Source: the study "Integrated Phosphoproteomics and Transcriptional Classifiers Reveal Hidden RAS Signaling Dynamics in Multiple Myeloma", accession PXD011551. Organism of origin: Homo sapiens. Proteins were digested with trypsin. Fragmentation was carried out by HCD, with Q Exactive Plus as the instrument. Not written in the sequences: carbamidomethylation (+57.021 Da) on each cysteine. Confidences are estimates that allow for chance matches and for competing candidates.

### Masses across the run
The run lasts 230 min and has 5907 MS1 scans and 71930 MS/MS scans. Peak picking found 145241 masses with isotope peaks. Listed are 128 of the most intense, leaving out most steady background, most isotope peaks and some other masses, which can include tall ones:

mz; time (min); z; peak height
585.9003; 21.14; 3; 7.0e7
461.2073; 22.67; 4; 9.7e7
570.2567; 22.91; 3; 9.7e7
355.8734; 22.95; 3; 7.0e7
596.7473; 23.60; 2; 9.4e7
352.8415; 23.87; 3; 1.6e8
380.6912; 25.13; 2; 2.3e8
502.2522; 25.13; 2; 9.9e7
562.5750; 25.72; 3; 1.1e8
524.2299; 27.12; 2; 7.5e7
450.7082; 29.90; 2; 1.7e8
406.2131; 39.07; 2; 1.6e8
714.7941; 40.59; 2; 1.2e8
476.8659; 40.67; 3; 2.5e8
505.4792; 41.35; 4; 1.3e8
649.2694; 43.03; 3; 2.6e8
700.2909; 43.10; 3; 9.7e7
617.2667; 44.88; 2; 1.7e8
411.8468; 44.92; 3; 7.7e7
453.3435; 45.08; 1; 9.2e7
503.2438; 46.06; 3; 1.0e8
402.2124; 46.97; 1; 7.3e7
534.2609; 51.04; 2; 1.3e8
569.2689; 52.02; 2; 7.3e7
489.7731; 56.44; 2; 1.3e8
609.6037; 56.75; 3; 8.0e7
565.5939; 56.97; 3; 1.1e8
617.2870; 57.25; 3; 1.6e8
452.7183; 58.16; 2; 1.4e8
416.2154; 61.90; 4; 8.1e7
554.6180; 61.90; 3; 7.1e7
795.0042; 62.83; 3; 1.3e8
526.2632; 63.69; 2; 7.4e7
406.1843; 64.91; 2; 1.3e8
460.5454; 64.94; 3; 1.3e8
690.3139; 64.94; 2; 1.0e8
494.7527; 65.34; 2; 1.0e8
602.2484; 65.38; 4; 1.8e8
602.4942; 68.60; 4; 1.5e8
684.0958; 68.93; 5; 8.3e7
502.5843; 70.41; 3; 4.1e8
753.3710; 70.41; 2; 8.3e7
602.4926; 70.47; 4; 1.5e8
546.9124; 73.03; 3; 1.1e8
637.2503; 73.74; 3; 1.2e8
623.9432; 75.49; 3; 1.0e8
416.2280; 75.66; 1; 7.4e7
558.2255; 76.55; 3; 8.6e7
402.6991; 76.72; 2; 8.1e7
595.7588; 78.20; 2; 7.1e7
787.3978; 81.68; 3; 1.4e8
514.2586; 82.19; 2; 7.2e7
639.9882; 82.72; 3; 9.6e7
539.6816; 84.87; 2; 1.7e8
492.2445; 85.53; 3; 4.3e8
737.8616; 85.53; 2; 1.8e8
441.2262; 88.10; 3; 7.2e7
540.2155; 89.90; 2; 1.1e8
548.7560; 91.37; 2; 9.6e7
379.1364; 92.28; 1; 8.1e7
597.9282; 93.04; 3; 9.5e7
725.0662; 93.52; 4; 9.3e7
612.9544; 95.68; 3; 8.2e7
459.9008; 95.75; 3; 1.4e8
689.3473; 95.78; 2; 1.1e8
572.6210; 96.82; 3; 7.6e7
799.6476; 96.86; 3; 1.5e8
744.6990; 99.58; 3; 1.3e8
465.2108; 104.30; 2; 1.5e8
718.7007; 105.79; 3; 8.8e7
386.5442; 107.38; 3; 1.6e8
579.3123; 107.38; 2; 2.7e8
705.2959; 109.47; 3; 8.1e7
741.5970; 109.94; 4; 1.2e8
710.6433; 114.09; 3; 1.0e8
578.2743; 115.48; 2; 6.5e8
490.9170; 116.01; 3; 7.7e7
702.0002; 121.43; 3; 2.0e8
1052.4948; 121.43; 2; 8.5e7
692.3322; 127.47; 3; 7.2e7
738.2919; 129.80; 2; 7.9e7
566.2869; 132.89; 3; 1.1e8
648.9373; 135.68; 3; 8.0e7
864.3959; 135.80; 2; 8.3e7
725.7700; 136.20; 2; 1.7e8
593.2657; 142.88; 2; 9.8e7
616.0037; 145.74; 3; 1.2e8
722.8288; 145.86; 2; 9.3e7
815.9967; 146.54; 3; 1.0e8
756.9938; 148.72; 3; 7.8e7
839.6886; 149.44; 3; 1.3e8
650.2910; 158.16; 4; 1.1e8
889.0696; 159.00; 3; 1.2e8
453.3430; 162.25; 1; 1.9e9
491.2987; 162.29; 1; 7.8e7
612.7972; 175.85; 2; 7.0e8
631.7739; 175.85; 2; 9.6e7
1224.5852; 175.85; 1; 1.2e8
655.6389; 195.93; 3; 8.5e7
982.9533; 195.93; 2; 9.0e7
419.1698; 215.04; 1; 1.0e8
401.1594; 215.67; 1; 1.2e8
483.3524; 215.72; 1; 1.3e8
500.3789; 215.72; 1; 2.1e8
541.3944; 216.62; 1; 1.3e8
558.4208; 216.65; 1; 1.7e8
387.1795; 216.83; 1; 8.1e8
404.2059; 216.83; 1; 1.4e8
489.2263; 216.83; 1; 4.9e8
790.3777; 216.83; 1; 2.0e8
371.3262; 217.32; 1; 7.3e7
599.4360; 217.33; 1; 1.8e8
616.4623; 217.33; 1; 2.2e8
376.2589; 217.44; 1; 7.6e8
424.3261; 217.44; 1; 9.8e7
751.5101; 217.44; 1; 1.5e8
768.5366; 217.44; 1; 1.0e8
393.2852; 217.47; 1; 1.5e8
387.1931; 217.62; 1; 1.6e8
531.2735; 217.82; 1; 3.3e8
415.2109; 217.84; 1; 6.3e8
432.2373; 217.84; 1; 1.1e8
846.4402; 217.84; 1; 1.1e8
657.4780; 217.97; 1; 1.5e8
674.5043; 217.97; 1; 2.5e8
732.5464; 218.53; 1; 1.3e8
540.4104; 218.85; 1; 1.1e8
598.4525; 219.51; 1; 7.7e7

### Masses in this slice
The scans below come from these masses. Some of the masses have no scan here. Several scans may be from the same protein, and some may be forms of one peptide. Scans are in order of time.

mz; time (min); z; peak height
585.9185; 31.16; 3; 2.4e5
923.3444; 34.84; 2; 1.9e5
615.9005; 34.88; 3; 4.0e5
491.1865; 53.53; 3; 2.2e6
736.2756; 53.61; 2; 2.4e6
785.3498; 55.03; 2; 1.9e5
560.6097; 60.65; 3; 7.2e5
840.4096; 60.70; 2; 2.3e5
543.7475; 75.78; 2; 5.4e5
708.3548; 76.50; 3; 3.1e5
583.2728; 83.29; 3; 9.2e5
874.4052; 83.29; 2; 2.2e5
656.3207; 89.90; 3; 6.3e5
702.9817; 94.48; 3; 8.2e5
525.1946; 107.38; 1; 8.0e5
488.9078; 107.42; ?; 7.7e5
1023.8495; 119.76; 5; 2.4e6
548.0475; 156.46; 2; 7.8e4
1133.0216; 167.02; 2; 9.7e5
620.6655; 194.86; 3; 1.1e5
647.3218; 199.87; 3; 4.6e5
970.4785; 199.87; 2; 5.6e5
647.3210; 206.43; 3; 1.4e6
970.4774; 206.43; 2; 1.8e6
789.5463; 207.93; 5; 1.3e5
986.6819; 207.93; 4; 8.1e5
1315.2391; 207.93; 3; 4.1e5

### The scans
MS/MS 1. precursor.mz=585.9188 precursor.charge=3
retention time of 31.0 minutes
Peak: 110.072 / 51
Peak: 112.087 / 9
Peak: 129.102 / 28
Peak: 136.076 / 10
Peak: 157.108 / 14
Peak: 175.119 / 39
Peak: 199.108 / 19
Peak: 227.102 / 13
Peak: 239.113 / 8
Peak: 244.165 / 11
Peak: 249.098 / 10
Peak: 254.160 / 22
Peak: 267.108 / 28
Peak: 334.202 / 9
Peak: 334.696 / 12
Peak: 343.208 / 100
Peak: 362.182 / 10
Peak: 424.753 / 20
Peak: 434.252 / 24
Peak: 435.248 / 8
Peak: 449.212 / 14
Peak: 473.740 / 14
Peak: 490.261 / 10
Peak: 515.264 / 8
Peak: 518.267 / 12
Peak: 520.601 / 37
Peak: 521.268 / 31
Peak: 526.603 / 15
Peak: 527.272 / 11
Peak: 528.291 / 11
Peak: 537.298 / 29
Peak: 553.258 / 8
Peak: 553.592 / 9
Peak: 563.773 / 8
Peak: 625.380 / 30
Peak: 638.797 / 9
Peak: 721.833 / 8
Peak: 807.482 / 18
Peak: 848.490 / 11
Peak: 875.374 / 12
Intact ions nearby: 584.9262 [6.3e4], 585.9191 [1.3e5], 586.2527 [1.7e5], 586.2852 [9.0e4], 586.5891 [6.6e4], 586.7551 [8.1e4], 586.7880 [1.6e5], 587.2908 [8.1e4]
Fragment assignments:
* 175.119 = y1 +R
* 343.208 = y5^2
* 254.160 = b2 +RP
* 157.108 = y1-H2O
* 334.202 = y5-H2O^2
* 334.696 = y5-NH3^2
* 563.773 = y9-H3PO4^2
* 434.252 = b4-H3PO4
* 553.258 = parent-H3PO4^3
* 112.087 = immonium R-NH3
* 553.592 = parent-H3PO4^3 iso1
Rank 1: RPPT(ph)PCS(ph)DPERKR, probability 0.90

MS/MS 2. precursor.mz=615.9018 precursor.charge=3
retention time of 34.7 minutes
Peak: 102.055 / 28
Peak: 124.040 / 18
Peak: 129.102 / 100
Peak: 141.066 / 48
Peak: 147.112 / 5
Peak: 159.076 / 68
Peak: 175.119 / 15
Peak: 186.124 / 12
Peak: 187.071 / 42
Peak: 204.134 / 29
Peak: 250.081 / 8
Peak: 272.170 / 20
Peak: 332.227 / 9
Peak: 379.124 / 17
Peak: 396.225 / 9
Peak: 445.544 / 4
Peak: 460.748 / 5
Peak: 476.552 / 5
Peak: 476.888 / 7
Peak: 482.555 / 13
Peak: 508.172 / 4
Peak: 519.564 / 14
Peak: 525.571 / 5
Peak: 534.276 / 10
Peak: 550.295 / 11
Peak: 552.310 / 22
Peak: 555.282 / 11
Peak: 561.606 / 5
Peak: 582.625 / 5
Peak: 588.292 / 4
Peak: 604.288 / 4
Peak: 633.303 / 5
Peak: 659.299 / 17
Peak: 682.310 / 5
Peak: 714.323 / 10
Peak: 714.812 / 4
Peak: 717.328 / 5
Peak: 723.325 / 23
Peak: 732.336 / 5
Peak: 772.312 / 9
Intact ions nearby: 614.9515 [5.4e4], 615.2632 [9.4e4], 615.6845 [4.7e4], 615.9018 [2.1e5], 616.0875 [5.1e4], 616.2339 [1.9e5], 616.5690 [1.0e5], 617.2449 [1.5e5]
Fragment assignments:
* 147.112 = y1 +K
* 204.134 = y2 +G
* 332.227 = y3 +K
* 552.310 = y5 +GY
* 534.276 = y9^2
* 187.071 = b2 +GE
* 129.102 = y1-H2O
* 186.124 = y2-H2O
* 396.225 = y7-H2O^2
* 460.748 = y8-H2O^2
* 633.303 = y11-H3PO4^2
* 159.076 = a2
* 102.055 = immonium E
Rank 1: GEES(ph)S(ph)EEEEKGYKGK, probability 0.99

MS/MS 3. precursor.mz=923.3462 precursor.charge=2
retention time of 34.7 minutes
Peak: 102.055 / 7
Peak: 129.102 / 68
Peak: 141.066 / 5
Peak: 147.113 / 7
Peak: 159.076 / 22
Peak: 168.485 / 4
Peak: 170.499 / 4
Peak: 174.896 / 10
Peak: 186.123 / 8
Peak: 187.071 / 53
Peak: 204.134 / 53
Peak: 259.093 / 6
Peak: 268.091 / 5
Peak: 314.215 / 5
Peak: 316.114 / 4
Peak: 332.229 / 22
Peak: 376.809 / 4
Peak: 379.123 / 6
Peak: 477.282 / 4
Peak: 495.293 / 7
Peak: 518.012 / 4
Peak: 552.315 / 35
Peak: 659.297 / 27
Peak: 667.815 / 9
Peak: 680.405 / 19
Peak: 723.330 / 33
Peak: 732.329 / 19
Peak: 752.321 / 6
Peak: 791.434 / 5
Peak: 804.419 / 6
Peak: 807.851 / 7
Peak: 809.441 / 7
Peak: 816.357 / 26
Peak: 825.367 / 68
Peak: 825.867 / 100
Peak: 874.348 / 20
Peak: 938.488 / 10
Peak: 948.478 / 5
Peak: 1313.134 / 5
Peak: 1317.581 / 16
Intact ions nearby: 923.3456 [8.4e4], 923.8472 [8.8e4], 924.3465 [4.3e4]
Same neutral mass as scan 2, at another charge and at about the same time. Shared peaks include scan 2's b2, y1, y2, y3 and y5.
Fragment assignments:
* 147.113 = y1 +K
* 204.134 = y2 +G
* 332.229 = y3 +K
* 495.293 = y4 +Y
* 552.315 = y5 +G
* 680.405 = y6 +K
* 809.441 = y7 +E
* 938.488 = y8 +E
* 187.071 = b2 +GE
* 316.114 = b3 +E
* 129.102 = y1-H2O
* 186.123 = y2-H2O
* 477.282 = y4-H2O
* 791.434 = y7-H2O
* 159.076 = a2
* 874.348 = parent-H3PO4^2
* 102.055 = immonium E
Rank 1: GEES(ph)S(ph)EEEEKGYKGK, probability 0.99

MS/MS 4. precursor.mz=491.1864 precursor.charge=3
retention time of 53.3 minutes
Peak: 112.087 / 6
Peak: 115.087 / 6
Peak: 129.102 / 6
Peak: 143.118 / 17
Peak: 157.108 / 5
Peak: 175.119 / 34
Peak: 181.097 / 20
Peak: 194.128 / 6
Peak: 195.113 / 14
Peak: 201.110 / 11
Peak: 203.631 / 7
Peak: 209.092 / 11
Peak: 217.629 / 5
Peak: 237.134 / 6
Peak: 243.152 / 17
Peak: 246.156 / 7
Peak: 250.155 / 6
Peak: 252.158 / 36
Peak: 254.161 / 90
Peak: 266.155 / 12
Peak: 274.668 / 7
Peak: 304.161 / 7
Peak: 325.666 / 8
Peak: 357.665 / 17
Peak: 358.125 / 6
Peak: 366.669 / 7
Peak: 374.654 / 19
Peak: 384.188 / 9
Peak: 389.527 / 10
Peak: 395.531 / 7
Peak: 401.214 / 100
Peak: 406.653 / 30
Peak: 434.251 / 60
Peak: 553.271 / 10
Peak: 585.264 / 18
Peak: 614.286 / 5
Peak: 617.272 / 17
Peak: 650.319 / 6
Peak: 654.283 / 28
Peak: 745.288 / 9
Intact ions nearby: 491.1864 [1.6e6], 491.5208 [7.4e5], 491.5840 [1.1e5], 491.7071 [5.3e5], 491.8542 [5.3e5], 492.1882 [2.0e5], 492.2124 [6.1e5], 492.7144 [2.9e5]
Against scan 1, this peptide measures about 284.20 Da lighter. Recurring here: that scan's b2 and y1. Shifted by that mass, divided by the ion's charge: scan 1's y5^2 to 201.110 (y3^2 here).
Fragment assignments:
* 175.119 = y1 +R
* 304.161 = y2 +E
* 401.214 = y3 +P
* 201.110 = y3^2
* 254.161 = b2 +RP
* 157.108 = y1-H2O
* 384.188 = y3-NH3
* 585.264 = y5-H3PO4
* 745.288 = y6-H3PO4
* 237.134 = b2-NH3
* 434.251 = b4-H3PO4
* 217.629 = b4-H3PO4^2
* 266.155 = b5-H3PO4^2
* 195.113 = int. PP
* 112.087 = immonium R-NH3
Rank 1: RPPT(ph)PCS(ph)DPER, probability 0.99

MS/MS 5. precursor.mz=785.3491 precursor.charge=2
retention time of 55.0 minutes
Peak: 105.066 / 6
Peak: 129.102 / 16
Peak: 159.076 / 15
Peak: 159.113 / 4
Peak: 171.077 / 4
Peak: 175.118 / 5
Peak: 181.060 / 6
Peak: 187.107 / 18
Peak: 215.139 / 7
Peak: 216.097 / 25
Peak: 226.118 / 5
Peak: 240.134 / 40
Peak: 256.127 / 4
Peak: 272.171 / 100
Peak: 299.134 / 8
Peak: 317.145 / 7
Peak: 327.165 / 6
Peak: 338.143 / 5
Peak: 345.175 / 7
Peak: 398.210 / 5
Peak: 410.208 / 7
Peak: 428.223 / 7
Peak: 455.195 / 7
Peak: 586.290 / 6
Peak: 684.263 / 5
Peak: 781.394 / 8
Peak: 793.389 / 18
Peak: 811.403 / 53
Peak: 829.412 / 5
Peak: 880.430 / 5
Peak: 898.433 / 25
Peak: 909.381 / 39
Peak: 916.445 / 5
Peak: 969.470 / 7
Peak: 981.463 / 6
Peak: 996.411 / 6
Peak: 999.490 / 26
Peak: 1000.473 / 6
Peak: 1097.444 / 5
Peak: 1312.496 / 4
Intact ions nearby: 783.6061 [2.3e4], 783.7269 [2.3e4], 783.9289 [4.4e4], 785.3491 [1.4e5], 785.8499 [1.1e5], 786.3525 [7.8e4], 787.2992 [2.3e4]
Fragment assignments:
* 175.118 = y1 +R
* 272.171 = y2 +P
* 684.263 = y6
* 909.381 = y8 +PQ
* 455.195 = y8^2
* 996.411 = y9 +S
* 159.076 = b2 +AS
* 345.175 = b4 +VS
* 428.223 = y4-H3PO4
* 586.290 = y6-H3PO4
* 811.403 = y8-H3PO4
* 898.433 = y9-H3PO4
* 999.490 = y10-H3PO4
* 240.134 = b3-H2O
* 327.165 = b4-H2O
* 159.113 = int. SV-CO
* 187.107 = int. SV
* 216.097 = int. SQ
* 226.118 = int. PQ
* 299.134 = int. SQT-H2O
* 317.145 = int. SQT
Rank 1: ASVSQTSPQSASS(ph)PR, probability 0.90; or ASVSQTSPQSAS(ph)SPR, probability 0.05
The fragments leave the site open.

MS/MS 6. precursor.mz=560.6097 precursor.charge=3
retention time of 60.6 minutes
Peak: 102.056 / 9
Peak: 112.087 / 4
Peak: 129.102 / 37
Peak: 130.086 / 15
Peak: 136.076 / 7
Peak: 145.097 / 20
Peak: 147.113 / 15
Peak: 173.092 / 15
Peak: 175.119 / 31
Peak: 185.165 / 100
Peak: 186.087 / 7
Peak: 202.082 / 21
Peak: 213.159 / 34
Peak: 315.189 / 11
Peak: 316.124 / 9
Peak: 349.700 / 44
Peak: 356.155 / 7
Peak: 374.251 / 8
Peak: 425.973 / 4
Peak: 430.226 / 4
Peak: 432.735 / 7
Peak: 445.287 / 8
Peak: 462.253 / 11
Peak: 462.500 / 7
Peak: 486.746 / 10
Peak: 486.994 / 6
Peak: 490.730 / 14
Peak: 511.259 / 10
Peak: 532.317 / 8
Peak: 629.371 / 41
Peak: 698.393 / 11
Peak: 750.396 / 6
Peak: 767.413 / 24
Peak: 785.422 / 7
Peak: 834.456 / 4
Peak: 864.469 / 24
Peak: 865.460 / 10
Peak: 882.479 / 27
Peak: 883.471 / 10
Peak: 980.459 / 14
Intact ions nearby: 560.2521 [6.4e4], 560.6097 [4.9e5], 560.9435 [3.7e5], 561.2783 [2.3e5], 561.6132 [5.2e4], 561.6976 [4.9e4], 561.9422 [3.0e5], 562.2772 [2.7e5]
Fragment assignments:
* 175.119 = y1 +R
* 374.251 = y3 +AK
* 445.287 = y4 +A
* 532.317 = y5 +S
* 629.371 = y6 +P
* 315.189 = y6^2
* 980.459 = y9 +PSS(ph)
* 490.730 = y9^2
* 213.159 = b2 +VL
* 698.393 = y7-H3PO4
* 349.700 = y7-H3PO4^2
* 785.422 = y8-H3PO4
* 882.479 = y9-H3PO4
* 185.165 = a2
* 145.097 = int. TA-CO
* 173.092 = int. TA
* 186.087 = int. AN
* 202.082 = int. NS
* 316.124 = int. NSN
* 112.087 = immonium R-NH3
Rank 1: VLTANSNPSS(ph)PSAAKR, probability 0.98

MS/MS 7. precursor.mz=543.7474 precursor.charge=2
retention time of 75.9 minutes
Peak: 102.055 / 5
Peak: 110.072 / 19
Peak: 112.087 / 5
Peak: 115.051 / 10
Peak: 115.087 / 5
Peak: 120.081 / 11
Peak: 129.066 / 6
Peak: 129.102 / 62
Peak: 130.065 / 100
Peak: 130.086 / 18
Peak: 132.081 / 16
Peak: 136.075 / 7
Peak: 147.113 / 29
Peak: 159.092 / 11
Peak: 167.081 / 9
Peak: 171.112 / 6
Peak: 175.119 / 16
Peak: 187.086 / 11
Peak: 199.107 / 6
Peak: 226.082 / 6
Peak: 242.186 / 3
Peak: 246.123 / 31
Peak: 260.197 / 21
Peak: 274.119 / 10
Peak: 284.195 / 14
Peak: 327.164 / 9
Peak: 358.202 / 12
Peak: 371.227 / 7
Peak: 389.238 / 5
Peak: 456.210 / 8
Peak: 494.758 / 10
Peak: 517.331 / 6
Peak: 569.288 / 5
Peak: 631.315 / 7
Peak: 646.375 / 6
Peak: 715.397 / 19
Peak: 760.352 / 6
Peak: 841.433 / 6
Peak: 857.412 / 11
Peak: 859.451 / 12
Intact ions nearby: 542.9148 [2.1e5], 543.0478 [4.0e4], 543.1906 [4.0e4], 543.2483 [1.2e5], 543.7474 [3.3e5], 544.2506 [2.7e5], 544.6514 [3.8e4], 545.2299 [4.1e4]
Fragment assignments:
* 147.113 = y1 +K
* 260.197 = y2 +L
* 389.238 = y3 +E
* 517.331 = y4 +K
* 646.375 = y5 +E
* 274.119 = b2 +SW
* 129.102 = y1-H2O
* 130.086 = y1-NH3
* 242.186 = y2-H2O
* 371.227 = y3-H2O
* 715.397 = y6-H3PO4
* 358.202 = y6-H3PO4^2
* 246.123 = a2
* 494.758 = parent-H3PO4^2
* 102.055 = immonium E
* 159.092 = immonium W
Rank 1: SWS(ph)EKELK, probability 0.99

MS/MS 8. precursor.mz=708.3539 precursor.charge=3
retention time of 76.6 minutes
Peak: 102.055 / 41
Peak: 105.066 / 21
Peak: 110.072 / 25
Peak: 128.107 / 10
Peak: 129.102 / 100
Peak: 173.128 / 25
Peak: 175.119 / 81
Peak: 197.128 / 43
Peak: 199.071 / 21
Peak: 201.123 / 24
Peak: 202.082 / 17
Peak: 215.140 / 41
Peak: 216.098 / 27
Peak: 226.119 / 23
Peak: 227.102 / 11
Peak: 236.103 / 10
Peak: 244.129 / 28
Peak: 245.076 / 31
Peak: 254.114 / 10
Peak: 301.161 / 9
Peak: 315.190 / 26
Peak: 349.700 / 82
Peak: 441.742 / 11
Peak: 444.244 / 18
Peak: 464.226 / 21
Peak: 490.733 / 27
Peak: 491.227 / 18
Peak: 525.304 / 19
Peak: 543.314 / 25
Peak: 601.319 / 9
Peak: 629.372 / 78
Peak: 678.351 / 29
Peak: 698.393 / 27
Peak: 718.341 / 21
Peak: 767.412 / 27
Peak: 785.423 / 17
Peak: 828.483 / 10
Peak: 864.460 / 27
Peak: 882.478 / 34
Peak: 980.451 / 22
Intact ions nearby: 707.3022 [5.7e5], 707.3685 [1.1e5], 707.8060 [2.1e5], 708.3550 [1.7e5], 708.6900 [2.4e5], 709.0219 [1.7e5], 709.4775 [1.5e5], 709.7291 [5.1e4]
Relative to scan 6, the neutral mass is about 443.23 Da heavier. Recurring here: scan 6's y1, y6, y6^2, y9 and y9^2.
Fragment assignments:
* 175.119 = y1 +R
* 629.372 = y6
* 315.190 = y6^2
* 980.451 = y9 +PSS(ph)
* 490.733 = y9^2
* 201.123 = b2 +VT
* 444.244 = b4 +DK
* 543.314 = b5 +V
* 828.483 = b8 +LTA
* 698.393 = y7-H3PO4
* 349.700 = y7-H3PO4^2
* 785.423 = y8-H3PO4
* 882.478 = y9-H3PO4
* 441.742 = y9-H3PO4^2
* 525.304 = b5-H2O
* 173.128 = a2
* 197.128 = int. LT-H2O
* 202.082 = int. NS
* 215.140 = int. LT
* 244.129 = int. DK
Rank 1: VTDKVLTANSNPSS(ph)PSAAKR, probability 0.90

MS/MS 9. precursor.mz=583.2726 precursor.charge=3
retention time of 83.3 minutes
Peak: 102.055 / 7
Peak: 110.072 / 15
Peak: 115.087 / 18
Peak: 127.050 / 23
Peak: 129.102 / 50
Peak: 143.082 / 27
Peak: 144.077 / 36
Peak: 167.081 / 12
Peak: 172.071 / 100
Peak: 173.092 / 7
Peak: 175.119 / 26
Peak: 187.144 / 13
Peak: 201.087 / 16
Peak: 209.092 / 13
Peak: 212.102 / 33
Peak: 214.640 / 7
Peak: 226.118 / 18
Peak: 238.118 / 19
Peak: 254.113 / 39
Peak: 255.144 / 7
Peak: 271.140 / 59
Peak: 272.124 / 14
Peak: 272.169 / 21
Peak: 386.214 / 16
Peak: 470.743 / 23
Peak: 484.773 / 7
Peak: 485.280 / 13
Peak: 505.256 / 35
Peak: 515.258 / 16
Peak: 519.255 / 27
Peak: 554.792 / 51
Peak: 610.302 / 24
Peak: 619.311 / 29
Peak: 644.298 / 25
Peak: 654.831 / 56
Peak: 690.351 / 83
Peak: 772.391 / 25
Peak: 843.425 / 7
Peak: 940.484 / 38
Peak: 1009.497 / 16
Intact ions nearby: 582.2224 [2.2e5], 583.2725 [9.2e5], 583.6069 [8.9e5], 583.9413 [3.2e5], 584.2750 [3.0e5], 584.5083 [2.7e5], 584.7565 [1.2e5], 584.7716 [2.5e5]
Fragment assignments:
* 175.119 = y1 +R
* 272.169 = y2 +P
* 386.214 = y3 +N
* 515.258 = y4 +E
* 644.298 = y5 +E
* 772.391 = y6 +K
* 843.425 = y7 +A
* 940.484 = y8 +P
* 470.743 = y8^2
* 172.071 = b2 +NG
* 271.140 = b3 +V
* 255.144 = y2-NH3
* 1009.497 = y9-H3PO4
* 505.256 = y9-H3PO4^2
* 554.792 = y10-H3PO4^2
* 619.311 = y11-H3PO4^2
* 654.831 = y12-H3PO4^2
* 690.351 = y13-H3PO4^2
* 254.113 = b3-NH3
* 144.077 = a2
* 115.087 = int. AA-CO
* 143.082 = int. AA
* 173.092 = int. AE-CO
* 201.087 = int. AE
* 212.102 = int. NP
* 272.124 = int. AAE
* 102.055 = immonium E
Rank 1: NGVAAEVS(ph)PAKEENPR, probability 0.99

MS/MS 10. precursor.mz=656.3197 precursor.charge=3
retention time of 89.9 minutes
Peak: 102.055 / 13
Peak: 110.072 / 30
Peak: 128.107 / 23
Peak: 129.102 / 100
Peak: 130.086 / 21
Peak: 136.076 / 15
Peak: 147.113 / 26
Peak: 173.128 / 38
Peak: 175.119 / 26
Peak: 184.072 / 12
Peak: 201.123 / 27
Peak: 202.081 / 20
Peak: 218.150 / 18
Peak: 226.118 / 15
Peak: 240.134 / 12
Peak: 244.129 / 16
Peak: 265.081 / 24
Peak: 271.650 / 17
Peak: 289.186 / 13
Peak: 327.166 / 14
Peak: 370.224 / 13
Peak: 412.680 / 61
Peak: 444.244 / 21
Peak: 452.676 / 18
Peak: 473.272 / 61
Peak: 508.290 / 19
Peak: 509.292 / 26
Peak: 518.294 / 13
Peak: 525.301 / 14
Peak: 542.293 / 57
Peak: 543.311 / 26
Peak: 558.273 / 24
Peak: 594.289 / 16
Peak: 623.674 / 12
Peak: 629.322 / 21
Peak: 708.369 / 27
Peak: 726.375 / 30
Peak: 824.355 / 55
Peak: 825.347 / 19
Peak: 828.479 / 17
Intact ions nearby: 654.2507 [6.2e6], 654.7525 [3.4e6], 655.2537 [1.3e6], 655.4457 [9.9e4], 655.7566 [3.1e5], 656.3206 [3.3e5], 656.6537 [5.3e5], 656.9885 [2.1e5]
Against scan 8, the neutral mass is about 156.10 Da lighter. Recurring here: scan 8's b2, b4, b5 and b8. Shifted by that mass, divided by the ion's charge: scan 8's y6 to 473.272 (y5 here), y9 to 824.355 (y8 here), y9^2 to 412.680 (y8^2 here).
Fragment assignments:
* 147.113 = y1 +K
* 218.150 = y2 +A
* 289.186 = y3 +A
* 473.272 = y5 +PS
* 824.355 = y8 +PSS(ph)
* 412.680 = y8^2
* 201.123 = b2 +VT
* 444.244 = b4 +DK
* 543.311 = b5 +V
* 828.479 = b8 +LTA
* 129.102 = y1-H2O
* 130.086 = y1-NH3
* 542.293 = y6-H3PO4
* 271.650 = y6-H3PO4^2
* 629.322 = y7-H3PO4
* 726.375 = y8-H3PO4
* 525.301 = b5-H2O
* 370.224 = b7-H2O^2
* 173.128 = a2
* 184.072 = int. NS-H2O
* 202.081 = int. NS
* 244.129 = int. DK
* 327.166 = int. PSAA
Rank 1: VTDKVLTANSNPSS(ph)PSAAK, probability 0.95

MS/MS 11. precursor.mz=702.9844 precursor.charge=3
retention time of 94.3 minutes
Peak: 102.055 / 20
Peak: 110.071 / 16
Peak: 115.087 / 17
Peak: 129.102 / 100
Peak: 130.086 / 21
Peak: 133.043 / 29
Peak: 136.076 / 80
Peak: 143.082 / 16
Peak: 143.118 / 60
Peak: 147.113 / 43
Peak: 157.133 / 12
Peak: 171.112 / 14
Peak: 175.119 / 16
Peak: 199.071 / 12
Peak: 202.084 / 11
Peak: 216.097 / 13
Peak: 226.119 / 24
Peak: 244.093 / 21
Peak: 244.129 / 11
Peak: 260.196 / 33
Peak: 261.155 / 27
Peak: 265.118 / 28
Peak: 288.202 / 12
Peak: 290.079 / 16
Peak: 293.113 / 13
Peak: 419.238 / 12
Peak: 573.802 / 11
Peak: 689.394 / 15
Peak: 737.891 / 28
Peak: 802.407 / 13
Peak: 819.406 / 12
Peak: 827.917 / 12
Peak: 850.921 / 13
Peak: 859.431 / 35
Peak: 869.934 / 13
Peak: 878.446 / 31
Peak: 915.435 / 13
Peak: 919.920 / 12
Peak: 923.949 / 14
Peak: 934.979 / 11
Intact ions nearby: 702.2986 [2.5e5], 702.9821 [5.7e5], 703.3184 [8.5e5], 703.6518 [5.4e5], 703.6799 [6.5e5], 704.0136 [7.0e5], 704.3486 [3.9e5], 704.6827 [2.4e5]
Fragment assignments:
* 175.119 = y1 +R
* 288.202 = y2 +I
* 689.394 = y6
* 102.055 = immonium E
* 110.071 = immonium H
Rank 1: SVEHVS(ph)PDTADAESGKEIR, probability 0.40; or S(ph)VEHVSPDTADAESGKEIR, probability 0.15; or SVEHVSPDT(ph)ADAESGKEIR, probability 0.05; or none of these, probability 0.40
The fragments leave the site open.

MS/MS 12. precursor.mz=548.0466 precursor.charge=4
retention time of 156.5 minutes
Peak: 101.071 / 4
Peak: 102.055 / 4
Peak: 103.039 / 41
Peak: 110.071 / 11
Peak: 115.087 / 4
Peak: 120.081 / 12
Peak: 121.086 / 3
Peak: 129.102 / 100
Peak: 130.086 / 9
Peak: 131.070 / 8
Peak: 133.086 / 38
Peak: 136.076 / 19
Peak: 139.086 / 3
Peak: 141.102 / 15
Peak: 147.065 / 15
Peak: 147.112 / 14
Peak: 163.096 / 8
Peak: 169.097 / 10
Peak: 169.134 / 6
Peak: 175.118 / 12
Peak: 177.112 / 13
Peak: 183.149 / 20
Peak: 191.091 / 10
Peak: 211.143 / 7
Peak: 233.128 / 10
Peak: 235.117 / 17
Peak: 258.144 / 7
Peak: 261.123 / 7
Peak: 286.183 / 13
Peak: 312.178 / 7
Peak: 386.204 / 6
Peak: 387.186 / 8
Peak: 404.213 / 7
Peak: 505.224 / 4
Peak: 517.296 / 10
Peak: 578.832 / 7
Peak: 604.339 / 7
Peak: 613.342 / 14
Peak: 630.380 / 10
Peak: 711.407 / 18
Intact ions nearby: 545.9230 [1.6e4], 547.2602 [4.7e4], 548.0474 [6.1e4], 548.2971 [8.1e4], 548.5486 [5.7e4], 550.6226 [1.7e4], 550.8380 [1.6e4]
Fragment assignments:
* 147.112 = y1 +K
* 404.213 = y3 +QE
* 517.296 = y4 +I
* 630.380 = y5 +L
* 578.832 = y10^2
* 169.097 = b2 +AP
* 129.102 = y1-H2O
* 130.086 = y1-NH3
* 258.144 = y2-H2O
* 386.204 = y3-H2O
* 387.186 = y3-NH3
* 613.342 = y11-H3PO4^2
* 711.407 = y13-H3PO4^2
* 141.102 = a2
* 101.071 = immonium Q
* 102.055 = immonium E
* 136.076 = immonium Y
Rank 1: APLKPYPVS(ph)PSDKVLIQEK, probability 0.90

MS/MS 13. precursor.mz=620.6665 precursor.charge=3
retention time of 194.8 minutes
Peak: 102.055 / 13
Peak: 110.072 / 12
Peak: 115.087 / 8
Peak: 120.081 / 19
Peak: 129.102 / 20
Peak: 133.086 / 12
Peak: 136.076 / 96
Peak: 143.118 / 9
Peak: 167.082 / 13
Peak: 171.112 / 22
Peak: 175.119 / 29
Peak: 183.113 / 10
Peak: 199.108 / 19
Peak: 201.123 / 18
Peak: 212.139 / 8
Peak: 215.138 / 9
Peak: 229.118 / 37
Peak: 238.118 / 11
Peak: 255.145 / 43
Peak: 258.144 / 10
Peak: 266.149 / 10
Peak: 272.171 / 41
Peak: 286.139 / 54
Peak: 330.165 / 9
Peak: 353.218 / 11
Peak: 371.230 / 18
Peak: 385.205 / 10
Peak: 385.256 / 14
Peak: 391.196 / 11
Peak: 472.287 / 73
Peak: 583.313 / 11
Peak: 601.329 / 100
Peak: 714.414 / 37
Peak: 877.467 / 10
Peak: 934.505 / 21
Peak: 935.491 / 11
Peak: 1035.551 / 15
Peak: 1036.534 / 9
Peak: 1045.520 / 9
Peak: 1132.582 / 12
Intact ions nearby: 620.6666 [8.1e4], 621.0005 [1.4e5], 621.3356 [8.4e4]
Fragment assignments:
* 175.119 = y1 +R
* 272.171 = y2 +P
* 385.256 = y3 +L
* 472.287 = y4 +S
* 601.329 = y5 +E
* 714.414 = y6 +I
* 934.505 = y8 +GY
* 1035.551 = y9 +T
* 229.118 = b2 +LD
* 286.139 = b3 +G
* 255.145 = y2-NH3
* 583.313 = y5-H2O
* 201.123 = a2
* 258.144 = a3
* 143.118 = int. GL-CO
* 171.112 = int. GL
* 199.108 = int. TP
* 330.165 = int. VET
* 385.205 = int. DGLV
* 102.055 = immonium E
* 136.076 = immonium Y
Rank 1: LDGLVETPTGYIESLPR, probability 0.99

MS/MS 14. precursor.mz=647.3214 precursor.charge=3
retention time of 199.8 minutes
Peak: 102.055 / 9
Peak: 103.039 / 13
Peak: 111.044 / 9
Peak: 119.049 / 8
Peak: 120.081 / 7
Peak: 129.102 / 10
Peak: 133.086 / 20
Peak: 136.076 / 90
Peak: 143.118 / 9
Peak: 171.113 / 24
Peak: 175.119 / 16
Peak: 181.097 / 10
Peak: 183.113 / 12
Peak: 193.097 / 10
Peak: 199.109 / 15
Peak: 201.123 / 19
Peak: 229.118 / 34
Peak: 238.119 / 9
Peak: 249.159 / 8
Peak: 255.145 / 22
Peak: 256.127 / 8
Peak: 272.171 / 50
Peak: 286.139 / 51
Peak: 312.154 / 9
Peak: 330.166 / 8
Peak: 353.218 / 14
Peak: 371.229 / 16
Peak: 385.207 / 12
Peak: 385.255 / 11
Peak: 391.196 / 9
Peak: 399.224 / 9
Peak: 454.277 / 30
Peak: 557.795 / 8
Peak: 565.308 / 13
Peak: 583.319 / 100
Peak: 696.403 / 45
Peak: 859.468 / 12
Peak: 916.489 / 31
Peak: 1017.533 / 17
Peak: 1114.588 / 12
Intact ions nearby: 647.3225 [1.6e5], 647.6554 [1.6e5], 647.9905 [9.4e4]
Relative to scan 13, this peptide measures about 79.96 Da heavier. The peaks in common include scan 13's b2, b3, y1, y2 and y3.
Fragment assignments:
* 175.119 = y1 +R
* 272.171 = y2 +P
* 385.255 = y3 +L
* 229.118 = b2 +LD
* 286.139 = b3 +G
* 399.224 = b4 +L
* 255.145 = y2-NH3
* 454.277 = y4-H3PO4
* 583.319 = y5-H3PO4
* 696.403 = y6-H3PO4
* 859.468 = y7-H3PO4
* 916.489 = y8-H3PO4
* 1017.533 = y9-H3PO4
* 1114.588 = y10-H3PO4
* 557.795 = y10-H3PO4^2
* 201.123 = a2
* 371.229 = a4
* 143.118 = int. GL-CO
* 171.113 = int. GL
* 181.097 = int. TP-H2O
* 199.109 = int. TP
* 238.119 = int. PTG-H2O
* 256.127 = int. PTG
* 312.154 = int. VET-H2O
* 330.166 = int. VET
* 385.207 = int. DGLV
* 102.055 = immonium E
* 136.076 = immonium Y
Rank 1: LDGLVETPTGYIES(ph)LPR, probability 0.99

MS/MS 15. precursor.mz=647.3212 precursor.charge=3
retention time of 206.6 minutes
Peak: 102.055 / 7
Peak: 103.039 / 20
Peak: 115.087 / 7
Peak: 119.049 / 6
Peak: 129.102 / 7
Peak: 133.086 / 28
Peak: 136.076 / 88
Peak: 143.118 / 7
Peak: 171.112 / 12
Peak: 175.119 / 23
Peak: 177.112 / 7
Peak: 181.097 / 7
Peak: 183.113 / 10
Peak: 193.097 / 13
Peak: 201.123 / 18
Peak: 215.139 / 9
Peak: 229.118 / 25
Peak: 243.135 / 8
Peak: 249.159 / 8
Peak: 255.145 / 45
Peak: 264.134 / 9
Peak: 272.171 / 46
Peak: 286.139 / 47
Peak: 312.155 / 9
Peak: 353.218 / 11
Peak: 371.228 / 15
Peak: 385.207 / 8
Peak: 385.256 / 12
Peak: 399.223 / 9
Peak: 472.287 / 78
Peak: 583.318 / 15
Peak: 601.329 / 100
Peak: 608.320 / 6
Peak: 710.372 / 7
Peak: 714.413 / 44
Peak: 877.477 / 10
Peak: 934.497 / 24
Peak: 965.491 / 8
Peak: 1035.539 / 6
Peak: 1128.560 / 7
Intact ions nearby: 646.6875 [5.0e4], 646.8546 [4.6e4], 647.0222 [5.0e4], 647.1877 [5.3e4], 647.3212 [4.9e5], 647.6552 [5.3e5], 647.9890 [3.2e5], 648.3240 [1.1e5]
The same precursor as scan 14, but 7 min later. A modification may sit on another residue here, which would move the fragments between the two sites. The peaks in common include that scan's b2, b3, b4, y1, y2 and y3.
Fragment assignments:
* 175.119 = y1 +R
* 272.171 = y2 +P
* 385.256 = y3 +L
* 472.287 = y4 +S
* 601.329 = y5 +E
* 714.413 = y6 +I
* 877.477 = y7 +Y
* 934.497 = y8 +G
* 1035.539 = y9 +T
* 229.118 = b2 +LD
* 286.139 = b3 +G
* 399.223 = b4 +L
* 255.145 = y2-NH3
* 583.318 = y5-H2O
* 608.320 = y11-H3PO4^2
* 710.372 = b7-H3PO4
* 965.491 = b10-H3PO4
* 1128.560 = b11-H3PO4
* 201.123 = a2
* 371.228 = a4
* 143.118 = int. GL-CO
* 171.112 = int. GL
* 215.139 = int. IE-CO
* 243.135 = int. IE
* 385.207 = int. DGLV
* 102.055 = immonium E
* 136.076 = immonium Y
Rank 1: LDGLVET(ph)PTGYIESLPR, probability 0.95

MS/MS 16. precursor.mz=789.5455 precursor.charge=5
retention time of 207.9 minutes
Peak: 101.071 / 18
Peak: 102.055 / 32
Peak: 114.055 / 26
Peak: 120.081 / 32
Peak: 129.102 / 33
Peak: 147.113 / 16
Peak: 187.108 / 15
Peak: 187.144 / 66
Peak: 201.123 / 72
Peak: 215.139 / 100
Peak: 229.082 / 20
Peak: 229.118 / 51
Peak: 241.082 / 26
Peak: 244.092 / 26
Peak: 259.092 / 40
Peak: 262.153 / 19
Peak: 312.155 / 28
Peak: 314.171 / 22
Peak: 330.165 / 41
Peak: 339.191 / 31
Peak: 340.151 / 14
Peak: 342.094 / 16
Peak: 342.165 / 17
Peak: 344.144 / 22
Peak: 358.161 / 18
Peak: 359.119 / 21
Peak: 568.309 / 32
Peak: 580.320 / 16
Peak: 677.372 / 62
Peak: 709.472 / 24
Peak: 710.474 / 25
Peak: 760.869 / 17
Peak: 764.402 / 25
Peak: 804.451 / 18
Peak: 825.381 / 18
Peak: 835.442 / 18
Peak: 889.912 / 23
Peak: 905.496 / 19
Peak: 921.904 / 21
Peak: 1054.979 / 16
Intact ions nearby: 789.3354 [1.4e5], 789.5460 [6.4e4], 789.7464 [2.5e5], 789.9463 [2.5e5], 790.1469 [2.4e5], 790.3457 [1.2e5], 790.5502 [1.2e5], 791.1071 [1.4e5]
Fragment assignments:
* 147.113 = y1 +K
* 804.451 = y7
* 905.496 = y8 +T
* 760.869 = y13^2
* 825.381 = y14^2 +E
* 889.912 = y15^2 +E
* 114.055 = b1 +(ac)-A
* 229.082 = b2 +D
* 342.165 = b3 +I
* 129.102 = y1-H2O
* 314.171 = a3
* 101.071 = immonium Q
* 102.055 = immonium E
Rank 1: (ac)-ADIDNKEQS(ph)ELDQDLDDVEEVEEEETGEETKLK, probability 0.90

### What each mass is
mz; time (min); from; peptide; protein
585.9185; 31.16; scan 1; RPPT(ph)PCS(ph)DPERKR; HIRIP3
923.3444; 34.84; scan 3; GEES(ph)S(ph)EEEEKGYKGK; HIRIP3
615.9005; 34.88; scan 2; GEES(ph)S(ph)EEEEKGYKGK; HIRIP3
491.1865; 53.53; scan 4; RPPT(ph)PCS(ph)DPER; HIRIP3
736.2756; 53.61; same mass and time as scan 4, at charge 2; RPPT(ph)PCS(ph)DPER; HIRIP3
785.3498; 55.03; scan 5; ASVSQTSPQSASS(ph)PR (site uncertain); RB1CC1
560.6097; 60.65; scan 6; VLTANSNPSS(ph)PSAAKR; MRGBP
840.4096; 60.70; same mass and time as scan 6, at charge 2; VLTANSNPSS(ph)PSAAKR; MRGBP
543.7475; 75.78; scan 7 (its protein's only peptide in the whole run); SWS(ph)EKELK; CELF2 (rests on one peptide)
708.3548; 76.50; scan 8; VTDKVLTANSNPSS(ph)PSAAKR; MRGBP
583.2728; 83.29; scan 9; NGVAAEVS(ph)PAKEENPR; HIRIP3
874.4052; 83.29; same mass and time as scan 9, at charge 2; NGVAAEVS(ph)PAKEENPR; HIRIP3
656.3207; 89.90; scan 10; VTDKVLTANSNPSS(ph)PSAAK; MRGBP
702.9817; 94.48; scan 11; SVEHVS(ph)PDTADAESGKEIR (only a guess); RB1CC1, if the peptide is right
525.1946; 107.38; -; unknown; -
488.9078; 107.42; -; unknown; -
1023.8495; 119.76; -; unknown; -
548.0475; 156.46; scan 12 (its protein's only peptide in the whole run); APLKPYPVS(ph)PSDKVLIQEK; IARS1 (rests on one peptide)
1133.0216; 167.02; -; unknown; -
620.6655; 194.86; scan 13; LDGLVETPTGYIESLPR; NAP1L1
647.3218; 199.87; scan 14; LDGLVETPTGYIES(ph)LPR; NAP1L1
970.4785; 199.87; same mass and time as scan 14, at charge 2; LDGLVETPTGYIES(ph)LPR; NAP1L1
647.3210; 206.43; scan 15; LDGLVET(ph)PTGYIESLPR; NAP1L1
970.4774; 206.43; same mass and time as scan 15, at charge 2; LDGLVET(ph)PTGYIESLPR; NAP1L1
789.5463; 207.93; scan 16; (ac)-ADIDNKEQS(ph)ELDQDLDDVEEVEEEETGEETKLK; NAP1L1
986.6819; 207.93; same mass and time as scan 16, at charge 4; (ac)-ADIDNKEQS(ph)ELDQDLDDVEEVEEEETGEETKLK; NAP1L1
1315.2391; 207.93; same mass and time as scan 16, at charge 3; (ac)-ADIDNKEQS(ph)ELDQDLDDVEEVEEEETGEETKLK; NAP1L1

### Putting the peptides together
- Scans 1, 2, 3, 4 and 9: 4 peptides of HIRA-interacting protein 3 (HIRIP3, Q9BW71). These scans cover residues 81-93, 118-133 and 156-170 of its 556 residues.
- Scans 6, 8 and 10: 3 peptides of MRG/MORF4L-binding protein (MRGBP, Q9NV56). These scans cover residues 182-201 of its 204 residues.
- Scans 13, 14, 15 and 16: 2 peptides of Nucleosome assembly protein 1-like 1 (NAP1L1, P55209). These scans cover residues 2-34 and 56-72 of its 391 residues.